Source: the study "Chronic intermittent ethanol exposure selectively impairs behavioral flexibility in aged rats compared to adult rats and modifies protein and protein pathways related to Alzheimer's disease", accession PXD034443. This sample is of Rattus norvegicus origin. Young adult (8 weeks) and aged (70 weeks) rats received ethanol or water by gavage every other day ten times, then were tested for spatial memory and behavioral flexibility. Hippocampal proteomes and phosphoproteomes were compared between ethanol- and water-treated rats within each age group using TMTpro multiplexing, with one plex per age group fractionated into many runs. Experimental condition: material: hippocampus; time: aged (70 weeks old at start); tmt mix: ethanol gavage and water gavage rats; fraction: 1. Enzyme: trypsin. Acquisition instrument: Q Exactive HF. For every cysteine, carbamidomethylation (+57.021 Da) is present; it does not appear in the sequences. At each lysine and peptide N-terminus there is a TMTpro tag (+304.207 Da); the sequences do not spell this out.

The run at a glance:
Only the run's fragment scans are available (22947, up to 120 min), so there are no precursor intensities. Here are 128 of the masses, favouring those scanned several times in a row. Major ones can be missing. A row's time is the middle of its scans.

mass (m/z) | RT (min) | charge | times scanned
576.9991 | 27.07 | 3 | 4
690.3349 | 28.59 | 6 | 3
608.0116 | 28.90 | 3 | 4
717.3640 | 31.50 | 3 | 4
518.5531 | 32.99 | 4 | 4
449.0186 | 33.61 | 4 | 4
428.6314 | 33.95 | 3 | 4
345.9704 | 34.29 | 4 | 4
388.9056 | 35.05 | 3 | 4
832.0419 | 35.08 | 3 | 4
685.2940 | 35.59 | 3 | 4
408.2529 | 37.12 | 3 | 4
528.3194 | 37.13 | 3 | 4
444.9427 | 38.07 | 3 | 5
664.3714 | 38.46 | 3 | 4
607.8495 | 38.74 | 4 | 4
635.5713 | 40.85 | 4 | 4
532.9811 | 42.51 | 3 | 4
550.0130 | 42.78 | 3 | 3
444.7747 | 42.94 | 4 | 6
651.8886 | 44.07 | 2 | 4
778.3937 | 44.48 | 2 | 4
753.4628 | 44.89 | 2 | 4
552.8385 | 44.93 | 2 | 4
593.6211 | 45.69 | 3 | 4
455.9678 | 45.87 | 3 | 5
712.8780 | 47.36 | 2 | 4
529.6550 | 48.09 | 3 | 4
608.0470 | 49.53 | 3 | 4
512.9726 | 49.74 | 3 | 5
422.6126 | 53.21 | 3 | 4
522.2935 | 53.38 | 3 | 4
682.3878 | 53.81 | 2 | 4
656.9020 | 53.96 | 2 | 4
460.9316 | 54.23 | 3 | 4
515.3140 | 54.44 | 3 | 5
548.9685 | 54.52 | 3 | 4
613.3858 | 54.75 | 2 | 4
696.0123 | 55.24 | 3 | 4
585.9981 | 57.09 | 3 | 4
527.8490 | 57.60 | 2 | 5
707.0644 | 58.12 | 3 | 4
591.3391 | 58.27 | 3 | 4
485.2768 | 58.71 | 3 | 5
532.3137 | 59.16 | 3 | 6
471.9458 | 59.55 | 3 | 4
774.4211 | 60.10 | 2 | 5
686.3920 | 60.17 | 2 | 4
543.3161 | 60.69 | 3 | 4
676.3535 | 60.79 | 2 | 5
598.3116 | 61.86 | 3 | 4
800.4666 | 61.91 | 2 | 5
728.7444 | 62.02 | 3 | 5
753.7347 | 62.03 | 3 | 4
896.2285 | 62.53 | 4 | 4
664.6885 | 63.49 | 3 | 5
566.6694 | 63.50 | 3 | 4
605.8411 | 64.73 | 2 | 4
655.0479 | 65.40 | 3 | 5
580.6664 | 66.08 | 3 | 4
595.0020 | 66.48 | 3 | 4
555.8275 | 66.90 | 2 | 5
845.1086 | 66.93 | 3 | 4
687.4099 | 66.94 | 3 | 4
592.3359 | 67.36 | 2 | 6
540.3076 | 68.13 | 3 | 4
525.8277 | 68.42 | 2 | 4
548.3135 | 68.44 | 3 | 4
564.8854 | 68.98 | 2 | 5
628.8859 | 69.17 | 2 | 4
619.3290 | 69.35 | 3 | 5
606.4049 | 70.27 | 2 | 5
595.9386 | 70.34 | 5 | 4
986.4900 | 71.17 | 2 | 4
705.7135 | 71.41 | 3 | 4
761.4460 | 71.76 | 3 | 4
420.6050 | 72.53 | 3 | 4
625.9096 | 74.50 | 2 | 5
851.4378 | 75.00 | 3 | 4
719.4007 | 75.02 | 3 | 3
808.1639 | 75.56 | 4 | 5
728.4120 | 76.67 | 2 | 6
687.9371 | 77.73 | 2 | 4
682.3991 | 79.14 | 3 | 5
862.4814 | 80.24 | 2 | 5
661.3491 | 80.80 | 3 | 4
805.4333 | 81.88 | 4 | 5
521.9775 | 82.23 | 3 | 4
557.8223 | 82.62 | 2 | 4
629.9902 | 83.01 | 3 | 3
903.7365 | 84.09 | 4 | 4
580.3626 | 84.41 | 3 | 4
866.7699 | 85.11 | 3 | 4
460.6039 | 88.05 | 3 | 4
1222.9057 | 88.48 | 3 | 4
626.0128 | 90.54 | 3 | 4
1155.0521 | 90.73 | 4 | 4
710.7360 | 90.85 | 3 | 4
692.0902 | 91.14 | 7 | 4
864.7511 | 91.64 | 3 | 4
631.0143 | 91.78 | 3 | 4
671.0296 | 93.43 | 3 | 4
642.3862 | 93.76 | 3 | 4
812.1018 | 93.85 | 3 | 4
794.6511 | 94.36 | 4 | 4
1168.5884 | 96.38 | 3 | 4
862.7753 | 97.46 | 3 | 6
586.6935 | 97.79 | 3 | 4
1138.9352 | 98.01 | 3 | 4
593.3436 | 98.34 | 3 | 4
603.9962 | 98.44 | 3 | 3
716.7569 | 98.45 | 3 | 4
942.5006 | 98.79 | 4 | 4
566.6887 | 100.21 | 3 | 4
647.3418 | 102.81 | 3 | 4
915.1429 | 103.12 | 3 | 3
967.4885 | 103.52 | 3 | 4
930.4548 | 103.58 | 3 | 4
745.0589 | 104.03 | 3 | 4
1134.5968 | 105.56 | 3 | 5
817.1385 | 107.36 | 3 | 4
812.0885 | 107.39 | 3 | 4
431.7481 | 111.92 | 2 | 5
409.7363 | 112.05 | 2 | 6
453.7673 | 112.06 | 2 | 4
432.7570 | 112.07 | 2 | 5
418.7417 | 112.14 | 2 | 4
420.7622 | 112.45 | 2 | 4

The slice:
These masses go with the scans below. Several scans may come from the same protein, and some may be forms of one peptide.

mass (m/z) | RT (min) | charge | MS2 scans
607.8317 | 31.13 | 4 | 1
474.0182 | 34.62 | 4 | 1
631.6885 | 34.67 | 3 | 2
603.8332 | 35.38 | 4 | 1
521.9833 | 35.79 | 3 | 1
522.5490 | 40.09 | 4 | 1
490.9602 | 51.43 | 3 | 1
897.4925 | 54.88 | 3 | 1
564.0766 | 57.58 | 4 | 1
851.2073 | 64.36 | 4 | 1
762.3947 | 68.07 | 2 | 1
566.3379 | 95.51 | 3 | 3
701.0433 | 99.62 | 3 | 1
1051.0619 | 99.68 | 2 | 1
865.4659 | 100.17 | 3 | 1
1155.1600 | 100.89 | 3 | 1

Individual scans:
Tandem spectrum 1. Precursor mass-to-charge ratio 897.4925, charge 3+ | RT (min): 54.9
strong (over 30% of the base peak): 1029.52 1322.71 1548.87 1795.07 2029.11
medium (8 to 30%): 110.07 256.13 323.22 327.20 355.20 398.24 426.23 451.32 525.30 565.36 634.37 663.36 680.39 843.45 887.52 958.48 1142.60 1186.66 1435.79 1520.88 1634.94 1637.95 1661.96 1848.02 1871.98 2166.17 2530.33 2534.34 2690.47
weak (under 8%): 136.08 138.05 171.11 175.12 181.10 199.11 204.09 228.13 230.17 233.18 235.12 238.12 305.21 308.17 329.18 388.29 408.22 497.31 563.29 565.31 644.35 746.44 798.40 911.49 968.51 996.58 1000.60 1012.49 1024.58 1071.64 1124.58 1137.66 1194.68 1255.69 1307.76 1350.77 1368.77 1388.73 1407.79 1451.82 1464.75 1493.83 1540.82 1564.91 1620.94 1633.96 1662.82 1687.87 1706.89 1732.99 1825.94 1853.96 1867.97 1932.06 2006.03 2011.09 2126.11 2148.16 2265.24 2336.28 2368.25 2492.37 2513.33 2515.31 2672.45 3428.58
Fragment matches:
H immonium 110.07
Y immonium 136.08
int. GVA 228.13
tag ion 305.21
int. AVH 308.17
int. GVAV 327.20
int. TGVA 329.18
y1 451.32
y7-NH3(2+) 563.29
y2 565.36
y3-NH3 663.36
y3 680.39
y4 843.45
y5 958.48
y6-NH3 1012.49
y6 1029.52
y7-H2O 1124.58
y7 1142.60
y8 1255.69
b11 1322.71
y9 1368.77
a12 1407.79
b12 1435.79
a13 1520.88
y11 1540.82
b13 1548.87
a14 1633.96
b14 1661.96
y13-H2O 1706.89
b15 1732.99
b16 1848.02
b17 2011.09
b18 2126.11
precursor 2690.47
Sequence: PTGVAVHPSGDIIIADYDNK (prob. 99%)
From: Tripartite motif-containing protein 2 (Trim2, D3ZQG6)

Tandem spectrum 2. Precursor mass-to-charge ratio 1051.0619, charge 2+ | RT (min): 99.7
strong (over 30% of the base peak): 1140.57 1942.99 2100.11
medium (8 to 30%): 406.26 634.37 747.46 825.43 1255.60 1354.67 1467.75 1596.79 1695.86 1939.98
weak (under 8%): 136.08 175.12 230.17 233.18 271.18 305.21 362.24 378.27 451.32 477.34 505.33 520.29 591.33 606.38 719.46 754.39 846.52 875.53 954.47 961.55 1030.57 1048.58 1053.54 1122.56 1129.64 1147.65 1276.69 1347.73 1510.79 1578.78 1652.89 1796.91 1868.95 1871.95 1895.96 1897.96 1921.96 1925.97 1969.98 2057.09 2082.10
Fragment matches:
Y immonium 136.08
y1 175.12
y2-NH3 271.18
tag ion 305.21
a1 378.27
b1 406.26
a2 477.34
b2 505.33
y4 520.29
y5 591.33
a3 606.38
b3 634.37
a4 719.46
b4 747.46
y6 754.39
y7 825.43
b5 846.52
y8 954.47
b6 961.55
b7-H2O 1030.57
b7 1048.58
y9 1053.54
y10-H2O 1122.56
b8-H2O 1129.64
y10 1140.57
b8 1147.65
y11 1255.60
b9 1276.69
b10 1347.73
y12 1354.67
y13 1467.75
b11 1510.79
y14-H2O 1578.78
y14 1596.79
y15 1695.86
Sequence: TVEIVDSVEAYATMLR (prob. 99%)
From: Phosphoglucomutase-1 (Pgm1, P38652)

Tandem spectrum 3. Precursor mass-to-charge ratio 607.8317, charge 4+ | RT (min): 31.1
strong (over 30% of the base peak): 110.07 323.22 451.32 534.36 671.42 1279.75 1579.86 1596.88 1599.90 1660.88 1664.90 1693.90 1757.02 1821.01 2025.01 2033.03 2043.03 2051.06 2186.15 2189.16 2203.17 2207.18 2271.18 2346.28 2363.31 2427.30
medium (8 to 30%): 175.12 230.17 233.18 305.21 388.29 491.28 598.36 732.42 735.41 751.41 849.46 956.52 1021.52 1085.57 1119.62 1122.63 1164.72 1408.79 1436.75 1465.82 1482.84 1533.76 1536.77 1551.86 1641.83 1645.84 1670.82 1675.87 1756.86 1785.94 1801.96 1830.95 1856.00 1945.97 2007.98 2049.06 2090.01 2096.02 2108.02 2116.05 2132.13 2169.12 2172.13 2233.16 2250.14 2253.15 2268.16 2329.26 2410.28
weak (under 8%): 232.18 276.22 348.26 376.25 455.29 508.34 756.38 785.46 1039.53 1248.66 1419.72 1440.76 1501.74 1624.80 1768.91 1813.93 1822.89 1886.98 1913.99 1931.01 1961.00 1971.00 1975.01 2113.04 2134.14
Fragment matches:
H immonium 110.07
tag ion 305.21
a1 348.26
b1 376.25
y1 451.32
b2 491.28
y2-CH4SO 534.36
y2 598.36
y3-CH4SO 671.42
b4 732.42
y3 735.41
y4-CH4SO 785.46
y4 849.46
y6-CH4SO 956.52
y7-CH4SO 1085.57
b5 1164.72
b6 1279.75
b7 1408.79
b8 1465.82
a9 1551.86
b9 1579.86
b10-H2O 1675.87
b10 1693.90
b11-NH3 1813.93
b11 1830.95
b12-CH4SO 1913.99
Sequence: ADQLKDEGNNHM[Oxidation]K (prob. 99%)
From: Small glutamine-rich tetratricopeptide repeat-containing protein beta (Sgtb, Q80W98)

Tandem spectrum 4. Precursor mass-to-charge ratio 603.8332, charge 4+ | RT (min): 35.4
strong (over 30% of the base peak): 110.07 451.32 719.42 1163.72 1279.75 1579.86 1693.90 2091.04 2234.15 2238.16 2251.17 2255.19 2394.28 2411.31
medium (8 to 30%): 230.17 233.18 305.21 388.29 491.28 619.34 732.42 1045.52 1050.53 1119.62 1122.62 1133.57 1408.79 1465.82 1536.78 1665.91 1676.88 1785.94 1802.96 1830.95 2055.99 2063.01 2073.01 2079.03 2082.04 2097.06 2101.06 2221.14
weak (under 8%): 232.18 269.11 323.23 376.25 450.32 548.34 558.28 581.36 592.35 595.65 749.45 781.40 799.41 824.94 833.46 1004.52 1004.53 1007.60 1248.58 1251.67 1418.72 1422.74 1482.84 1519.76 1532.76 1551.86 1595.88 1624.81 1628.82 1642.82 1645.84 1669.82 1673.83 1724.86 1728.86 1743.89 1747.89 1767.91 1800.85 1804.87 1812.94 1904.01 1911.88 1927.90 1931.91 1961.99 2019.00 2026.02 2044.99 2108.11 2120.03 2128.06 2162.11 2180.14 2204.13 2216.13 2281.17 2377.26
Against scan 3, this peptide measures about 15.99 Da lighter. Recurring here: that scan's b4, b6, b7, b8, b9, b10, b11 and y1. Shifted by that mass: scan 3's y3 to 719.42, y4 to 833.46.
Fragment matches:
H immonium 110.07
tag ion 305.21
b1 376.25
y1 451.32
b2 491.28
y7-H2O(2+) 558.28
b3 619.34
y3 719.42
b4 732.42
y4 833.46
y6 1004.53
y7 1133.57
b6 1279.75
b7 1408.79
b8 1465.82
a9 1551.86
b9 1579.86
a10 1665.91
b10-NH3 1676.88
b10 1693.90
a11 1802.96
b11-H2O 1812.94
b11 1830.95
y11-H2O 1904.01
b12 1961.99
Sequence: ADQLKDEGNNHMK (prob. 99%)
From: Small glutamine-rich tetratricopeptide repeat-containing protein beta (Sgtb, Q80W98)

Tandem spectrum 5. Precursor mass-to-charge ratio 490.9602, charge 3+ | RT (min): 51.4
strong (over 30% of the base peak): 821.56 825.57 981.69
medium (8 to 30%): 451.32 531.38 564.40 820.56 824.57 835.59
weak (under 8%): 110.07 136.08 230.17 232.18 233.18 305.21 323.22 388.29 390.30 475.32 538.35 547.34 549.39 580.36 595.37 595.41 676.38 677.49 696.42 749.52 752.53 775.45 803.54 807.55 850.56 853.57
Fragment matches:
tag ion 305.21
a1 390.30
y1 451.32
y2 538.35
b2 547.34
y3 595.37
b3 676.38
y4 696.42
b4 775.45
Sequence: LEEVTGSK (prob. 90%)
From: 2-(3-amino-3-carboxypropyl)histidine synthase subunit 2 (Dph2, Q568Y2)

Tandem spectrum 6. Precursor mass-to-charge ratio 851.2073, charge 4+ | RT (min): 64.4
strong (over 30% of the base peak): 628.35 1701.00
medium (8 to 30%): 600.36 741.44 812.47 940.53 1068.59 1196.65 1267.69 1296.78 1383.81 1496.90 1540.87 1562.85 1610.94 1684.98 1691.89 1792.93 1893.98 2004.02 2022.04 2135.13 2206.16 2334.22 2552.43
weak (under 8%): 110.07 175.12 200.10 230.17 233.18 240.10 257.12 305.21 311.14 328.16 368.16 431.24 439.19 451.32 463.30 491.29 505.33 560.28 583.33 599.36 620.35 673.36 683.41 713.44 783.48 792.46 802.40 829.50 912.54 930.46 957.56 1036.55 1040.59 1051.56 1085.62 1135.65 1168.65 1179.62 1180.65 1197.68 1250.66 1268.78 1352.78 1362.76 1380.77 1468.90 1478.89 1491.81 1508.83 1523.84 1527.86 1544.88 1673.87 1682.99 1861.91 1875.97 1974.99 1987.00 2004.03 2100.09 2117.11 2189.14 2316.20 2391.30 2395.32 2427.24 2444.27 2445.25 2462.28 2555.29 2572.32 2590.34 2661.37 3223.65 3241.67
Fragment matches:
H immonium 110.07
y1 175.12
int. AQ 200.10
int. QQ 257.12
tag ion 305.21
int. AQQ 328.16
y3 431.24
a1 463.30
b1 491.29
y4 560.28
a2 600.36
b2 628.35
y5 673.36
a3 713.44
b3 741.44
y6 802.40
b4 812.47
a5 912.54
y7 930.46
b5 940.53
a6 1040.59
b6-NH3 1051.56
b6 1068.59
a7 1168.65
b7-NH3 1179.62
b7 1196.65
b8-NH3 1250.66
b8 1267.69
a9 1352.78
y8 1362.76
b9 1380.77
y9 1491.81
b10 1508.83
y10 1562.85
y11-H2O 1673.87
y11 1691.89
y12 1792.93
y13-H2O 1875.97
y13 1893.98
y14-H2O 2004.03
y14 2022.04
y15-H2O 2117.11
y15 2135.13
y16-NH3 2189.14
y16 2206.16
y17-H2O 2316.20
y17 2334.22
y18-H2O 2444.27
y18-NH3 2445.25
y18 2462.28
y19-H2O 2572.32
y19 2590.34
y20 2661.37
Sequence: WHLAQQQAIQTTEAEKQELEQQR (prob. 99%)
From: Switching B-cell complex subunit SWAP70 (Swap70, D3ZRE7)

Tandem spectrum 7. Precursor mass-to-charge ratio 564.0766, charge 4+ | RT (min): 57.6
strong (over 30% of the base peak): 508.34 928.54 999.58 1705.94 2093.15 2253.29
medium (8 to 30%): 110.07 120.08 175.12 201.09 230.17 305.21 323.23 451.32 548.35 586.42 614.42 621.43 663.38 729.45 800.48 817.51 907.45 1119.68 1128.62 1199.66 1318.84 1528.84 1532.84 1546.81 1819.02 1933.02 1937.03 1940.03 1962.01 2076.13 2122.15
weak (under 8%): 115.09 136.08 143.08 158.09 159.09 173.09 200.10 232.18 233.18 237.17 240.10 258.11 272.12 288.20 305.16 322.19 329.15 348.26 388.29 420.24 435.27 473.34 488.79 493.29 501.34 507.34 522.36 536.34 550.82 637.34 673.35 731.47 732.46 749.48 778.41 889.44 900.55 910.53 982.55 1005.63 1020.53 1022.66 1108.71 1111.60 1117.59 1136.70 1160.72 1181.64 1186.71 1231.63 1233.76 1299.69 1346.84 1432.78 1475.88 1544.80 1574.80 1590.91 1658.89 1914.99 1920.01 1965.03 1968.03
Fragment matches:
F immonium 120.08
y1-NH3 158.09
y1 175.12
y2-NH3 305.16
tag ion 305.21
y2 322.19
y3 435.27
y4 548.35
y5 663.38
b7-H2O(2+) 729.45
y6 778.41
y7-H2O 889.44
y7 907.45
b3-NH3 1005.63
y8 1020.53
b3 1022.66
a4 1108.71
y9 1117.59
b4-NH3 1119.68
b4 1136.70
y10 1231.63
b5 1233.76
a6 1318.84
b6 1346.84
b7 1475.88
b8 1590.91
b9 1705.94
b10 1819.02
precursor 2253.29
Sequence: RKENPIEDDLIFR (prob. 99%)
From: Tripartite motif-containing protein 2 (Trim2, D3ZQG6)

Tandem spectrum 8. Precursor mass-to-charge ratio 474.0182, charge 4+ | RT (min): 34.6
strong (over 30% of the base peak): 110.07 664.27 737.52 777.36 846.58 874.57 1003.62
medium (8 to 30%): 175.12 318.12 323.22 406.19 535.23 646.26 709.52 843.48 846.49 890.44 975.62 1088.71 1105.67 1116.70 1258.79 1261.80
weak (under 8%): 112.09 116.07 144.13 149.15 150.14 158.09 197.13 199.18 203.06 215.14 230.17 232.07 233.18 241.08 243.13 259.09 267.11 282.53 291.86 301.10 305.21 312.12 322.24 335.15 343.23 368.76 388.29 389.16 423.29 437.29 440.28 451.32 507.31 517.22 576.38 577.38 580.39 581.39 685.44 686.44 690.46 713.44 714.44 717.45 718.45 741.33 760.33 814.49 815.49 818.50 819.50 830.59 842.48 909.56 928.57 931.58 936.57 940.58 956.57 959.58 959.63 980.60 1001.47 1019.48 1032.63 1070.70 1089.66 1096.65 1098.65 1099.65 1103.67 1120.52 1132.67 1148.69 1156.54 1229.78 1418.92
Fragment matches:
H immonium 110.07
R-NH3 immonium 112.09
y1-NH3 158.09
y1 175.12
int. EL-CO 215.14
int. AC 232.07
int. EE-H2O 241.08
int. EL 243.13
int. EE 259.09
int. HE 267.11
tag ion 305.21
y2-NH3 318.12
y2 335.15
y3-NH3 389.16
y3 406.19
y4-H2O 517.22
y4 535.23
y5-H2O 646.26
y5 664.27
a1 709.52
b1 737.52
y6-NH3 760.33
y6 777.36
a2 846.58
b2 874.57
y7 890.44
a3 975.62
y8-H2O 1001.47
b3 1003.62
y8 1019.48
a4 1088.71
b4 1116.70
y9 1156.54
b5 1229.78
Sequence: KHELLEEACR (prob. 99%)
From: Liprin-alpha-3 (Ppfia3, Q91Z79)

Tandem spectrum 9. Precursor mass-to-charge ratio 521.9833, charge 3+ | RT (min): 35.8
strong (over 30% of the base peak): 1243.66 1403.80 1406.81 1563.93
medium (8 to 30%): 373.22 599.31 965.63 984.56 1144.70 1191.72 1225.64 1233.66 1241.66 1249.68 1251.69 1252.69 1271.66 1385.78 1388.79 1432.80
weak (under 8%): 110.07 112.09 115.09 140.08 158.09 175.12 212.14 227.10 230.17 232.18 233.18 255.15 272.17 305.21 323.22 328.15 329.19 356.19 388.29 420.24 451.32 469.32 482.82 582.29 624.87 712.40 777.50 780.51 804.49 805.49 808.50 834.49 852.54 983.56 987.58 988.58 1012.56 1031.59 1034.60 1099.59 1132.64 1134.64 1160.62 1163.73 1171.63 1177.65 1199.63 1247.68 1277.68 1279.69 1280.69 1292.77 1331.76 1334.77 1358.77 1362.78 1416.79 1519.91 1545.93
Fragment matches:
R-NH3 immonium 112.09
y1-NH3 158.09
y1 175.12
y2-NH3 255.15
y2 272.17
tag ion 305.21
y3-NH3 356.19
y3 373.22
b1 420.24
y5-NH3 582.29
y5 599.31
y6 712.40
b2 852.54
b3 965.63
y7 1144.70
a5 1163.73
b5 1191.72
b6 1292.77
precursor 1563.93
Sequence: DKLPETPR (prob. 90%)
From: Coiled-coil domain containing 92 (Ccdc92, D3ZBX9)

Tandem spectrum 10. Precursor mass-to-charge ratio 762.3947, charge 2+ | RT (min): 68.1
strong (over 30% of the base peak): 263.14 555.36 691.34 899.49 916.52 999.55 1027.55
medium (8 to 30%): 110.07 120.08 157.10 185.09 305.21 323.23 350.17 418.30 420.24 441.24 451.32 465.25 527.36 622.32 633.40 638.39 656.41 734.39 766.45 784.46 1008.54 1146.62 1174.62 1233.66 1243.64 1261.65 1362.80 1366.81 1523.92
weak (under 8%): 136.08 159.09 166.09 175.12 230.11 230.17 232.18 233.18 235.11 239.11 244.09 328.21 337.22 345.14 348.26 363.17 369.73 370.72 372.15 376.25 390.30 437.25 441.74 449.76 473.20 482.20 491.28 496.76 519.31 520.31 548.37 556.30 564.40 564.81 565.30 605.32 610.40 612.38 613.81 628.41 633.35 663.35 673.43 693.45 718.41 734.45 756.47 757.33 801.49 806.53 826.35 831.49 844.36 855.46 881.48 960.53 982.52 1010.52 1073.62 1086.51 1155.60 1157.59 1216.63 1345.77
Fragment matches:
H immonium 110.07
F immonium 120.08
int. SP-CO 157.10
y1 166.09
int. SP 185.09
int. TQ 230.11
int. FS 235.11
int. HT 239.11
int. QD 244.09
y2 263.14
tag ion 305.21
int. TQD 345.14
y3 350.17
int. QFS 363.17
int. QDQ 372.15
a1 390.30
b1 418.30
b5-H2O(2+) 441.24
b5-NH3(2+) 441.74
int. TQDQ 473.20
int. HTQD 482.20
a2 527.36
b2 555.36
b8-H2O(2+) 622.32
a3 628.41
b3-H2O 638.39
b3 656.41
a4 756.47
b4-H2O 766.45
b4 784.46
b5-H2O 881.48
b5 899.49
a6 999.55
b6-NH3 1010.52
b6 1027.55
a7 1146.62
b7-NH3 1157.59
b7 1174.62
a8 1233.66
b8-H2O 1243.64
b8 1261.65
Sequence: LHTQDQFSPF (prob. 99%)
From: Methylcrotonoyl-CoA carboxylase subunit alpha, mitochondrial (Mccc1, Q5I0C3)

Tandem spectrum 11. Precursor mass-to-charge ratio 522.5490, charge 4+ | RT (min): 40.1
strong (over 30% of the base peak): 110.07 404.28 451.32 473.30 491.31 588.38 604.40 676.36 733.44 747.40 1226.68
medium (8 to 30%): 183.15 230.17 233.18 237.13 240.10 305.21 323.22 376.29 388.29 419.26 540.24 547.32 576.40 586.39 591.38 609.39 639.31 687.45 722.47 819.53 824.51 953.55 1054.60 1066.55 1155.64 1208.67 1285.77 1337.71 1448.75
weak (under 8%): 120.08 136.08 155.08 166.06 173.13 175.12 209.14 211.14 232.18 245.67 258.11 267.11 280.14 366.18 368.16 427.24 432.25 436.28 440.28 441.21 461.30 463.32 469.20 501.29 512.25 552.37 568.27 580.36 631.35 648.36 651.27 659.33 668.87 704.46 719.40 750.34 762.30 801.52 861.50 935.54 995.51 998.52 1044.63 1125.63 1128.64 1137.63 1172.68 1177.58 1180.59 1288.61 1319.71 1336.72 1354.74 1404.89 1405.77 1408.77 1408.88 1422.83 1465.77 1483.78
Fragment matches:
H immonium 110.07
int. HV-CO 209.14
int. HV 237.13
int. EQ-H2O 240.10
int. EQ 258.11
int. EH 267.11
tag ion 305.21
int. EHV 366.18
int. TEH 368.16
a1 376.29
b1 404.28
y1 451.32
a2 463.32
int. TTEH 469.20
b2-H2O 473.30
b2 491.31
a3 576.40
b3-H2O 586.39
y2 588.38
b3 604.40
y9-H2O(2+) 668.87
y3 687.45
b4 733.44
y4 824.51
b5 861.50
y5-H2O 935.54
y5 953.55
y6 1054.60
y7-H2O 1137.63
y7 1155.64
y8-H2O 1208.67
y8 1226.68
y9-H2O 1336.72
y9-NH3 1337.71
y9 1354.74
y10-H2O 1465.77
y10 1483.78
Sequence: VSLEQATTEHVHK (prob. 99%)
From: Rap guanine nucleotide exchange factor 3 (Rapgef3, Q9Z1C8)

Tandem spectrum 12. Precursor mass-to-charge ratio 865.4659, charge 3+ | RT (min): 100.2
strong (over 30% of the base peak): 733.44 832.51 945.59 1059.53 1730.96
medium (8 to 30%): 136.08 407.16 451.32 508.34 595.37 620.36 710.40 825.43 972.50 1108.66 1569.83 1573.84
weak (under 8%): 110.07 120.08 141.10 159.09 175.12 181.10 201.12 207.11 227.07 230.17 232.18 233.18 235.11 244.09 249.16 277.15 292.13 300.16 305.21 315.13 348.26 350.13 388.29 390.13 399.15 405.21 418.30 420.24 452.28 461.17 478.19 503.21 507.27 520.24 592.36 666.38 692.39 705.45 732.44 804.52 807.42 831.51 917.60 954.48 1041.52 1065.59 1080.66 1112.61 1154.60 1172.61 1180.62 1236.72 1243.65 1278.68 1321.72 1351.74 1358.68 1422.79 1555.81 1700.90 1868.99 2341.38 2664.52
Fragment matches:
F immonium 120.08
Y immonium 136.08
int. SL 201.12
int. SF-CO 207.11
int. SF 235.11
int. QD 244.09
int. IY-CO 249.16
int. IY 277.15
int. YQ 292.13
int. DAI 300.16
tag ion 305.21
int. QDA 315.13
int. SFD 350.13
int. IYQ 405.21
int. YQD 407.16
b1 420.24
y1 451.32
int. YQDA 478.19
b2 507.27
y2 508.34
int. IYQD 520.24
a3 592.36
y3 595.37
b3 620.36
y4-H2O 692.39
a4 705.45
y4 710.40
b4 733.44
a5 804.52
y5-H2O 807.42
y5 825.43
b5 832.51
a6 917.60
b6 945.59
y6-H2O 954.48
y6 972.50
y7-H2O 1041.52
y7 1059.53
a7 1080.66
b7 1108.66
y8-H2O 1154.60
y8 1172.61
b8 1236.72
y9 1243.65
b9 1351.74
y10 1358.68
b10 1422.79
Sequence: DSLIVIYQDAISFDDSGK (prob. 99%)
From: Stonin-2 (Ston2, D4AB66)

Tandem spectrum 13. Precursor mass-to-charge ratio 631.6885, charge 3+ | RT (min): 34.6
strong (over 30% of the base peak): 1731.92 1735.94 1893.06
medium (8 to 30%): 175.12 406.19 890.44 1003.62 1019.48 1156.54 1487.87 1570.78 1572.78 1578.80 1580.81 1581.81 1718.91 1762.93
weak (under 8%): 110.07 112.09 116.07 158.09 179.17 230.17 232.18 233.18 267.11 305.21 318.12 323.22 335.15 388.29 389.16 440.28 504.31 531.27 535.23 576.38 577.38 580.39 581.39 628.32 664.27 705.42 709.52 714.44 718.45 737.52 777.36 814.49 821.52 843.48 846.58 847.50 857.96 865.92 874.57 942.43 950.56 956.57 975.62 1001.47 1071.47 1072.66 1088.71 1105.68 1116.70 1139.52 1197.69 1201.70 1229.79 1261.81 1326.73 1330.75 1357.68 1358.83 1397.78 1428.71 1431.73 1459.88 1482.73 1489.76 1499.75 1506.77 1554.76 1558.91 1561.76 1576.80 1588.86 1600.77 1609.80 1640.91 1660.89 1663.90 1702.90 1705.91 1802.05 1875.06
Same neutral mass as scan 8, in a different charge state and at about the same time. Shared peaks include scan 8's y2, y3, y4, y5, y6, y7, y8 and y9.
Fragment matches:
H immonium 110.07
R-NH3 immonium 112.09
y1-NH3 158.09
y1 175.12
tag ion 305.21
y2-NH3 318.12
y2 335.15
y3-NH3 389.16
y3 406.19
y4 535.23
y5 664.27
a1 709.52
b1 737.52
y6 777.36
a2 846.58
b2 874.57
y7 890.44
a3 975.62
y8-H2O 1001.47
b3 1003.62
y8 1019.48
a4 1088.71
b4 1116.70
y9-NH3 1139.52
y9 1156.54
b5 1229.79
b6 1358.83
a7 1459.88
b7 1487.87
b8 1558.91
precursor 1893.06
Sequence: KHELLEEACR (prob. 99%)
From: Liprin-alpha-3 (Ppfia3, Q91Z79)

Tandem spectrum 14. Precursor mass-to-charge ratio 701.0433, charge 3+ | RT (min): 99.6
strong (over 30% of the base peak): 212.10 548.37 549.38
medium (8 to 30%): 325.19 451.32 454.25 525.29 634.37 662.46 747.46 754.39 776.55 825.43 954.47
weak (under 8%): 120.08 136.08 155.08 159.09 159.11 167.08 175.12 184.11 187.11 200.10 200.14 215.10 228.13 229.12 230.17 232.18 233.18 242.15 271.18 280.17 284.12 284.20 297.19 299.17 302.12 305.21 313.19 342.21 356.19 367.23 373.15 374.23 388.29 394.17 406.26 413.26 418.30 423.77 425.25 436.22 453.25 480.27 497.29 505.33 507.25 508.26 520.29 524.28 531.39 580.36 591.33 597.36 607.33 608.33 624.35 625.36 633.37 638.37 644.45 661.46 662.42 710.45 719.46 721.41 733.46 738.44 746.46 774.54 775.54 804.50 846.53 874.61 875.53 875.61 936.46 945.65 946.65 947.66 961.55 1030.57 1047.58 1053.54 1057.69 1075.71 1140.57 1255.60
The same neutral mass as scan 2, in a different charge state and at about the same time. The peaks in common include that scan's y4, y5, y6, y7, y8, y9, y10 and y11.
Fragment matches:
Y immonium 136.08
y1 175.12
y2-NH3 271.18
tag ion 305.21
b1 406.26
b2 505.33
y4 520.29
y5 591.33
b3 634.37
a4 719.46
b4 747.46
y6 754.39
y7 825.43
b5 846.53
y8-H2O 936.46
y8 954.47
b6 961.55
b7-H2O 1030.57
y9 1053.54
y10 1140.57
y11 1255.60
Sequence: TVEIVDSVEAYATMLR (prob. 99%)
From: Phosphoglucomutase-1 (Pgm1, P38652)

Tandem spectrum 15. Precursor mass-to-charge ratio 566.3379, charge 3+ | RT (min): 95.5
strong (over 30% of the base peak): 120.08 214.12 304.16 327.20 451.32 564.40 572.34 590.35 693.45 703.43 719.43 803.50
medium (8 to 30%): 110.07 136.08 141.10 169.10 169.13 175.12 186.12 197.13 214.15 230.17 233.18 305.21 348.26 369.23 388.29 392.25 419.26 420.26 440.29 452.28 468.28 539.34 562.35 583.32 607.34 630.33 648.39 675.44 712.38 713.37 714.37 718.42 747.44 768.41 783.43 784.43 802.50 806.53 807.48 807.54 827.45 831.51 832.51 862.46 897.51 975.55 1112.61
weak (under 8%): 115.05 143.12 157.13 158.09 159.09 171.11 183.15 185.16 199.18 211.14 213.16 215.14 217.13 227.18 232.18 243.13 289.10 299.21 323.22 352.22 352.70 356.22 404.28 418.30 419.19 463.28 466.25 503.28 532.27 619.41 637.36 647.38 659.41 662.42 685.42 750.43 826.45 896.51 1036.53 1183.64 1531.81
Fragment matches: no assignments
Sequence: no peptide assigned

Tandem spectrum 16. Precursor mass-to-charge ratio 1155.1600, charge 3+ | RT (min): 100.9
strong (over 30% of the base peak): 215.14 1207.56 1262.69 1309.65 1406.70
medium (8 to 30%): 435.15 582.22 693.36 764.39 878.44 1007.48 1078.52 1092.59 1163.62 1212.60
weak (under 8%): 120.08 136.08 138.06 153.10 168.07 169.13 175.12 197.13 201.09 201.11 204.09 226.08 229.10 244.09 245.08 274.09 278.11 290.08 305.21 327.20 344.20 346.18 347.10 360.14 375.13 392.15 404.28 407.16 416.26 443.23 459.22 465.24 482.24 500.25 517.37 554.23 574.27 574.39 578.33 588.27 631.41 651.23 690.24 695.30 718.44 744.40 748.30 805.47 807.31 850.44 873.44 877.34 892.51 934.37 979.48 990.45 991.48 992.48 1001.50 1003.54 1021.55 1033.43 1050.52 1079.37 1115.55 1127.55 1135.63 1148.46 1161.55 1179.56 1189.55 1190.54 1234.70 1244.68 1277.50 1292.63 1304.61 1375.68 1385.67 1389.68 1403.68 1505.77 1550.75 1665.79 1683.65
Fragment matches:
F immonium 120.08
Y immonium 136.08
y2-H2O 197.13
y2 215.14
tag ion 305.21
int. PVF 344.20
y3 346.18
int. CEG 347.10
int. MPM 360.14
int. NEM 375.13
int. FDE 392.15
int. EYN 407.16
y4 443.23
int. PVFD 459.22
b1 465.24
y5 574.27
b2 578.33
int. PVFDE 588.27
b3 693.36
int. PVFDEC 748.30
b4 764.39
a5 850.44
b5 878.44
a6 979.48
b6-NH3 990.45
b6 1007.48
a7 1050.52
b7 1078.52
a8 1179.56
b8-H2O 1189.55
b8-NH3 1190.54
b8 1207.56
b9 1304.61
a10 1375.68
b10-H2O 1385.67
b10 1403.68
b11 1550.75
b12 1665.79
Sequence: CLDANEAEPVFDECEGVDEYNEMPMPV (prob. 99%)
From: Anion exchange protein 2 (Slc4a2, P23347)

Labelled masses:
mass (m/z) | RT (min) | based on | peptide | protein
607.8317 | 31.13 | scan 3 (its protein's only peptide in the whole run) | ADQLKDEGNNHM[Oxidation]K | Sgtb (rests on one peptide)
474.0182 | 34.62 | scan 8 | KHELLEEACR | Ppfia3
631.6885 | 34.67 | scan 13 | KHELLEEACR | Ppfia3
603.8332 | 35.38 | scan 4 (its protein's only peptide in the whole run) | ADQLKDEGNNHMK | Sgtb (rests on one peptide)
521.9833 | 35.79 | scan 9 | DKLPETPR | Ccdc92
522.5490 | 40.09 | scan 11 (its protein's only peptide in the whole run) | VSLEQATTEHVHK | Rapgef3 (rests on one peptide)
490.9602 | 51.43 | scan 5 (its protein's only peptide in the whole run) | LEEVTGSK | Dph2 (rests on one peptide)
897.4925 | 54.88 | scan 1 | PTGVAVHPSGDIIIADYDNK | Trim2
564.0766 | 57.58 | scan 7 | RKENPIEDDLIFR | Trim2
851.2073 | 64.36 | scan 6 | WHLAQQQAIQTTEAEKQELEQQR | Swap70
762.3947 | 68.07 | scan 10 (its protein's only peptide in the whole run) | LHTQDQFSPF | Mccc1 (rests on one peptide)
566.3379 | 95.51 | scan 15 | unknown | -
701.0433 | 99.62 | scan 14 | TVEIVDSVEAYATMLR | Pgm1
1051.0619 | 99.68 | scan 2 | TVEIVDSVEAYATMLR | Pgm1
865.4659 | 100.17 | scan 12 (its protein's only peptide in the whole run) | DSLIVIYQDAISFDDSGK | Ston2 (rests on one peptide)
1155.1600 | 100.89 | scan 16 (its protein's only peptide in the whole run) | CLDANEAEPVFDECEGVDEYNEMPMPV | Slc4a2 (rests on one peptide)

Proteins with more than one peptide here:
- Scans 1 and 7: 2 peptides of Tripartite motif-containing protein 2 (Trim2, D3ZQG6). These scans cover residues 463-475 and 536-555 of its 744 residues.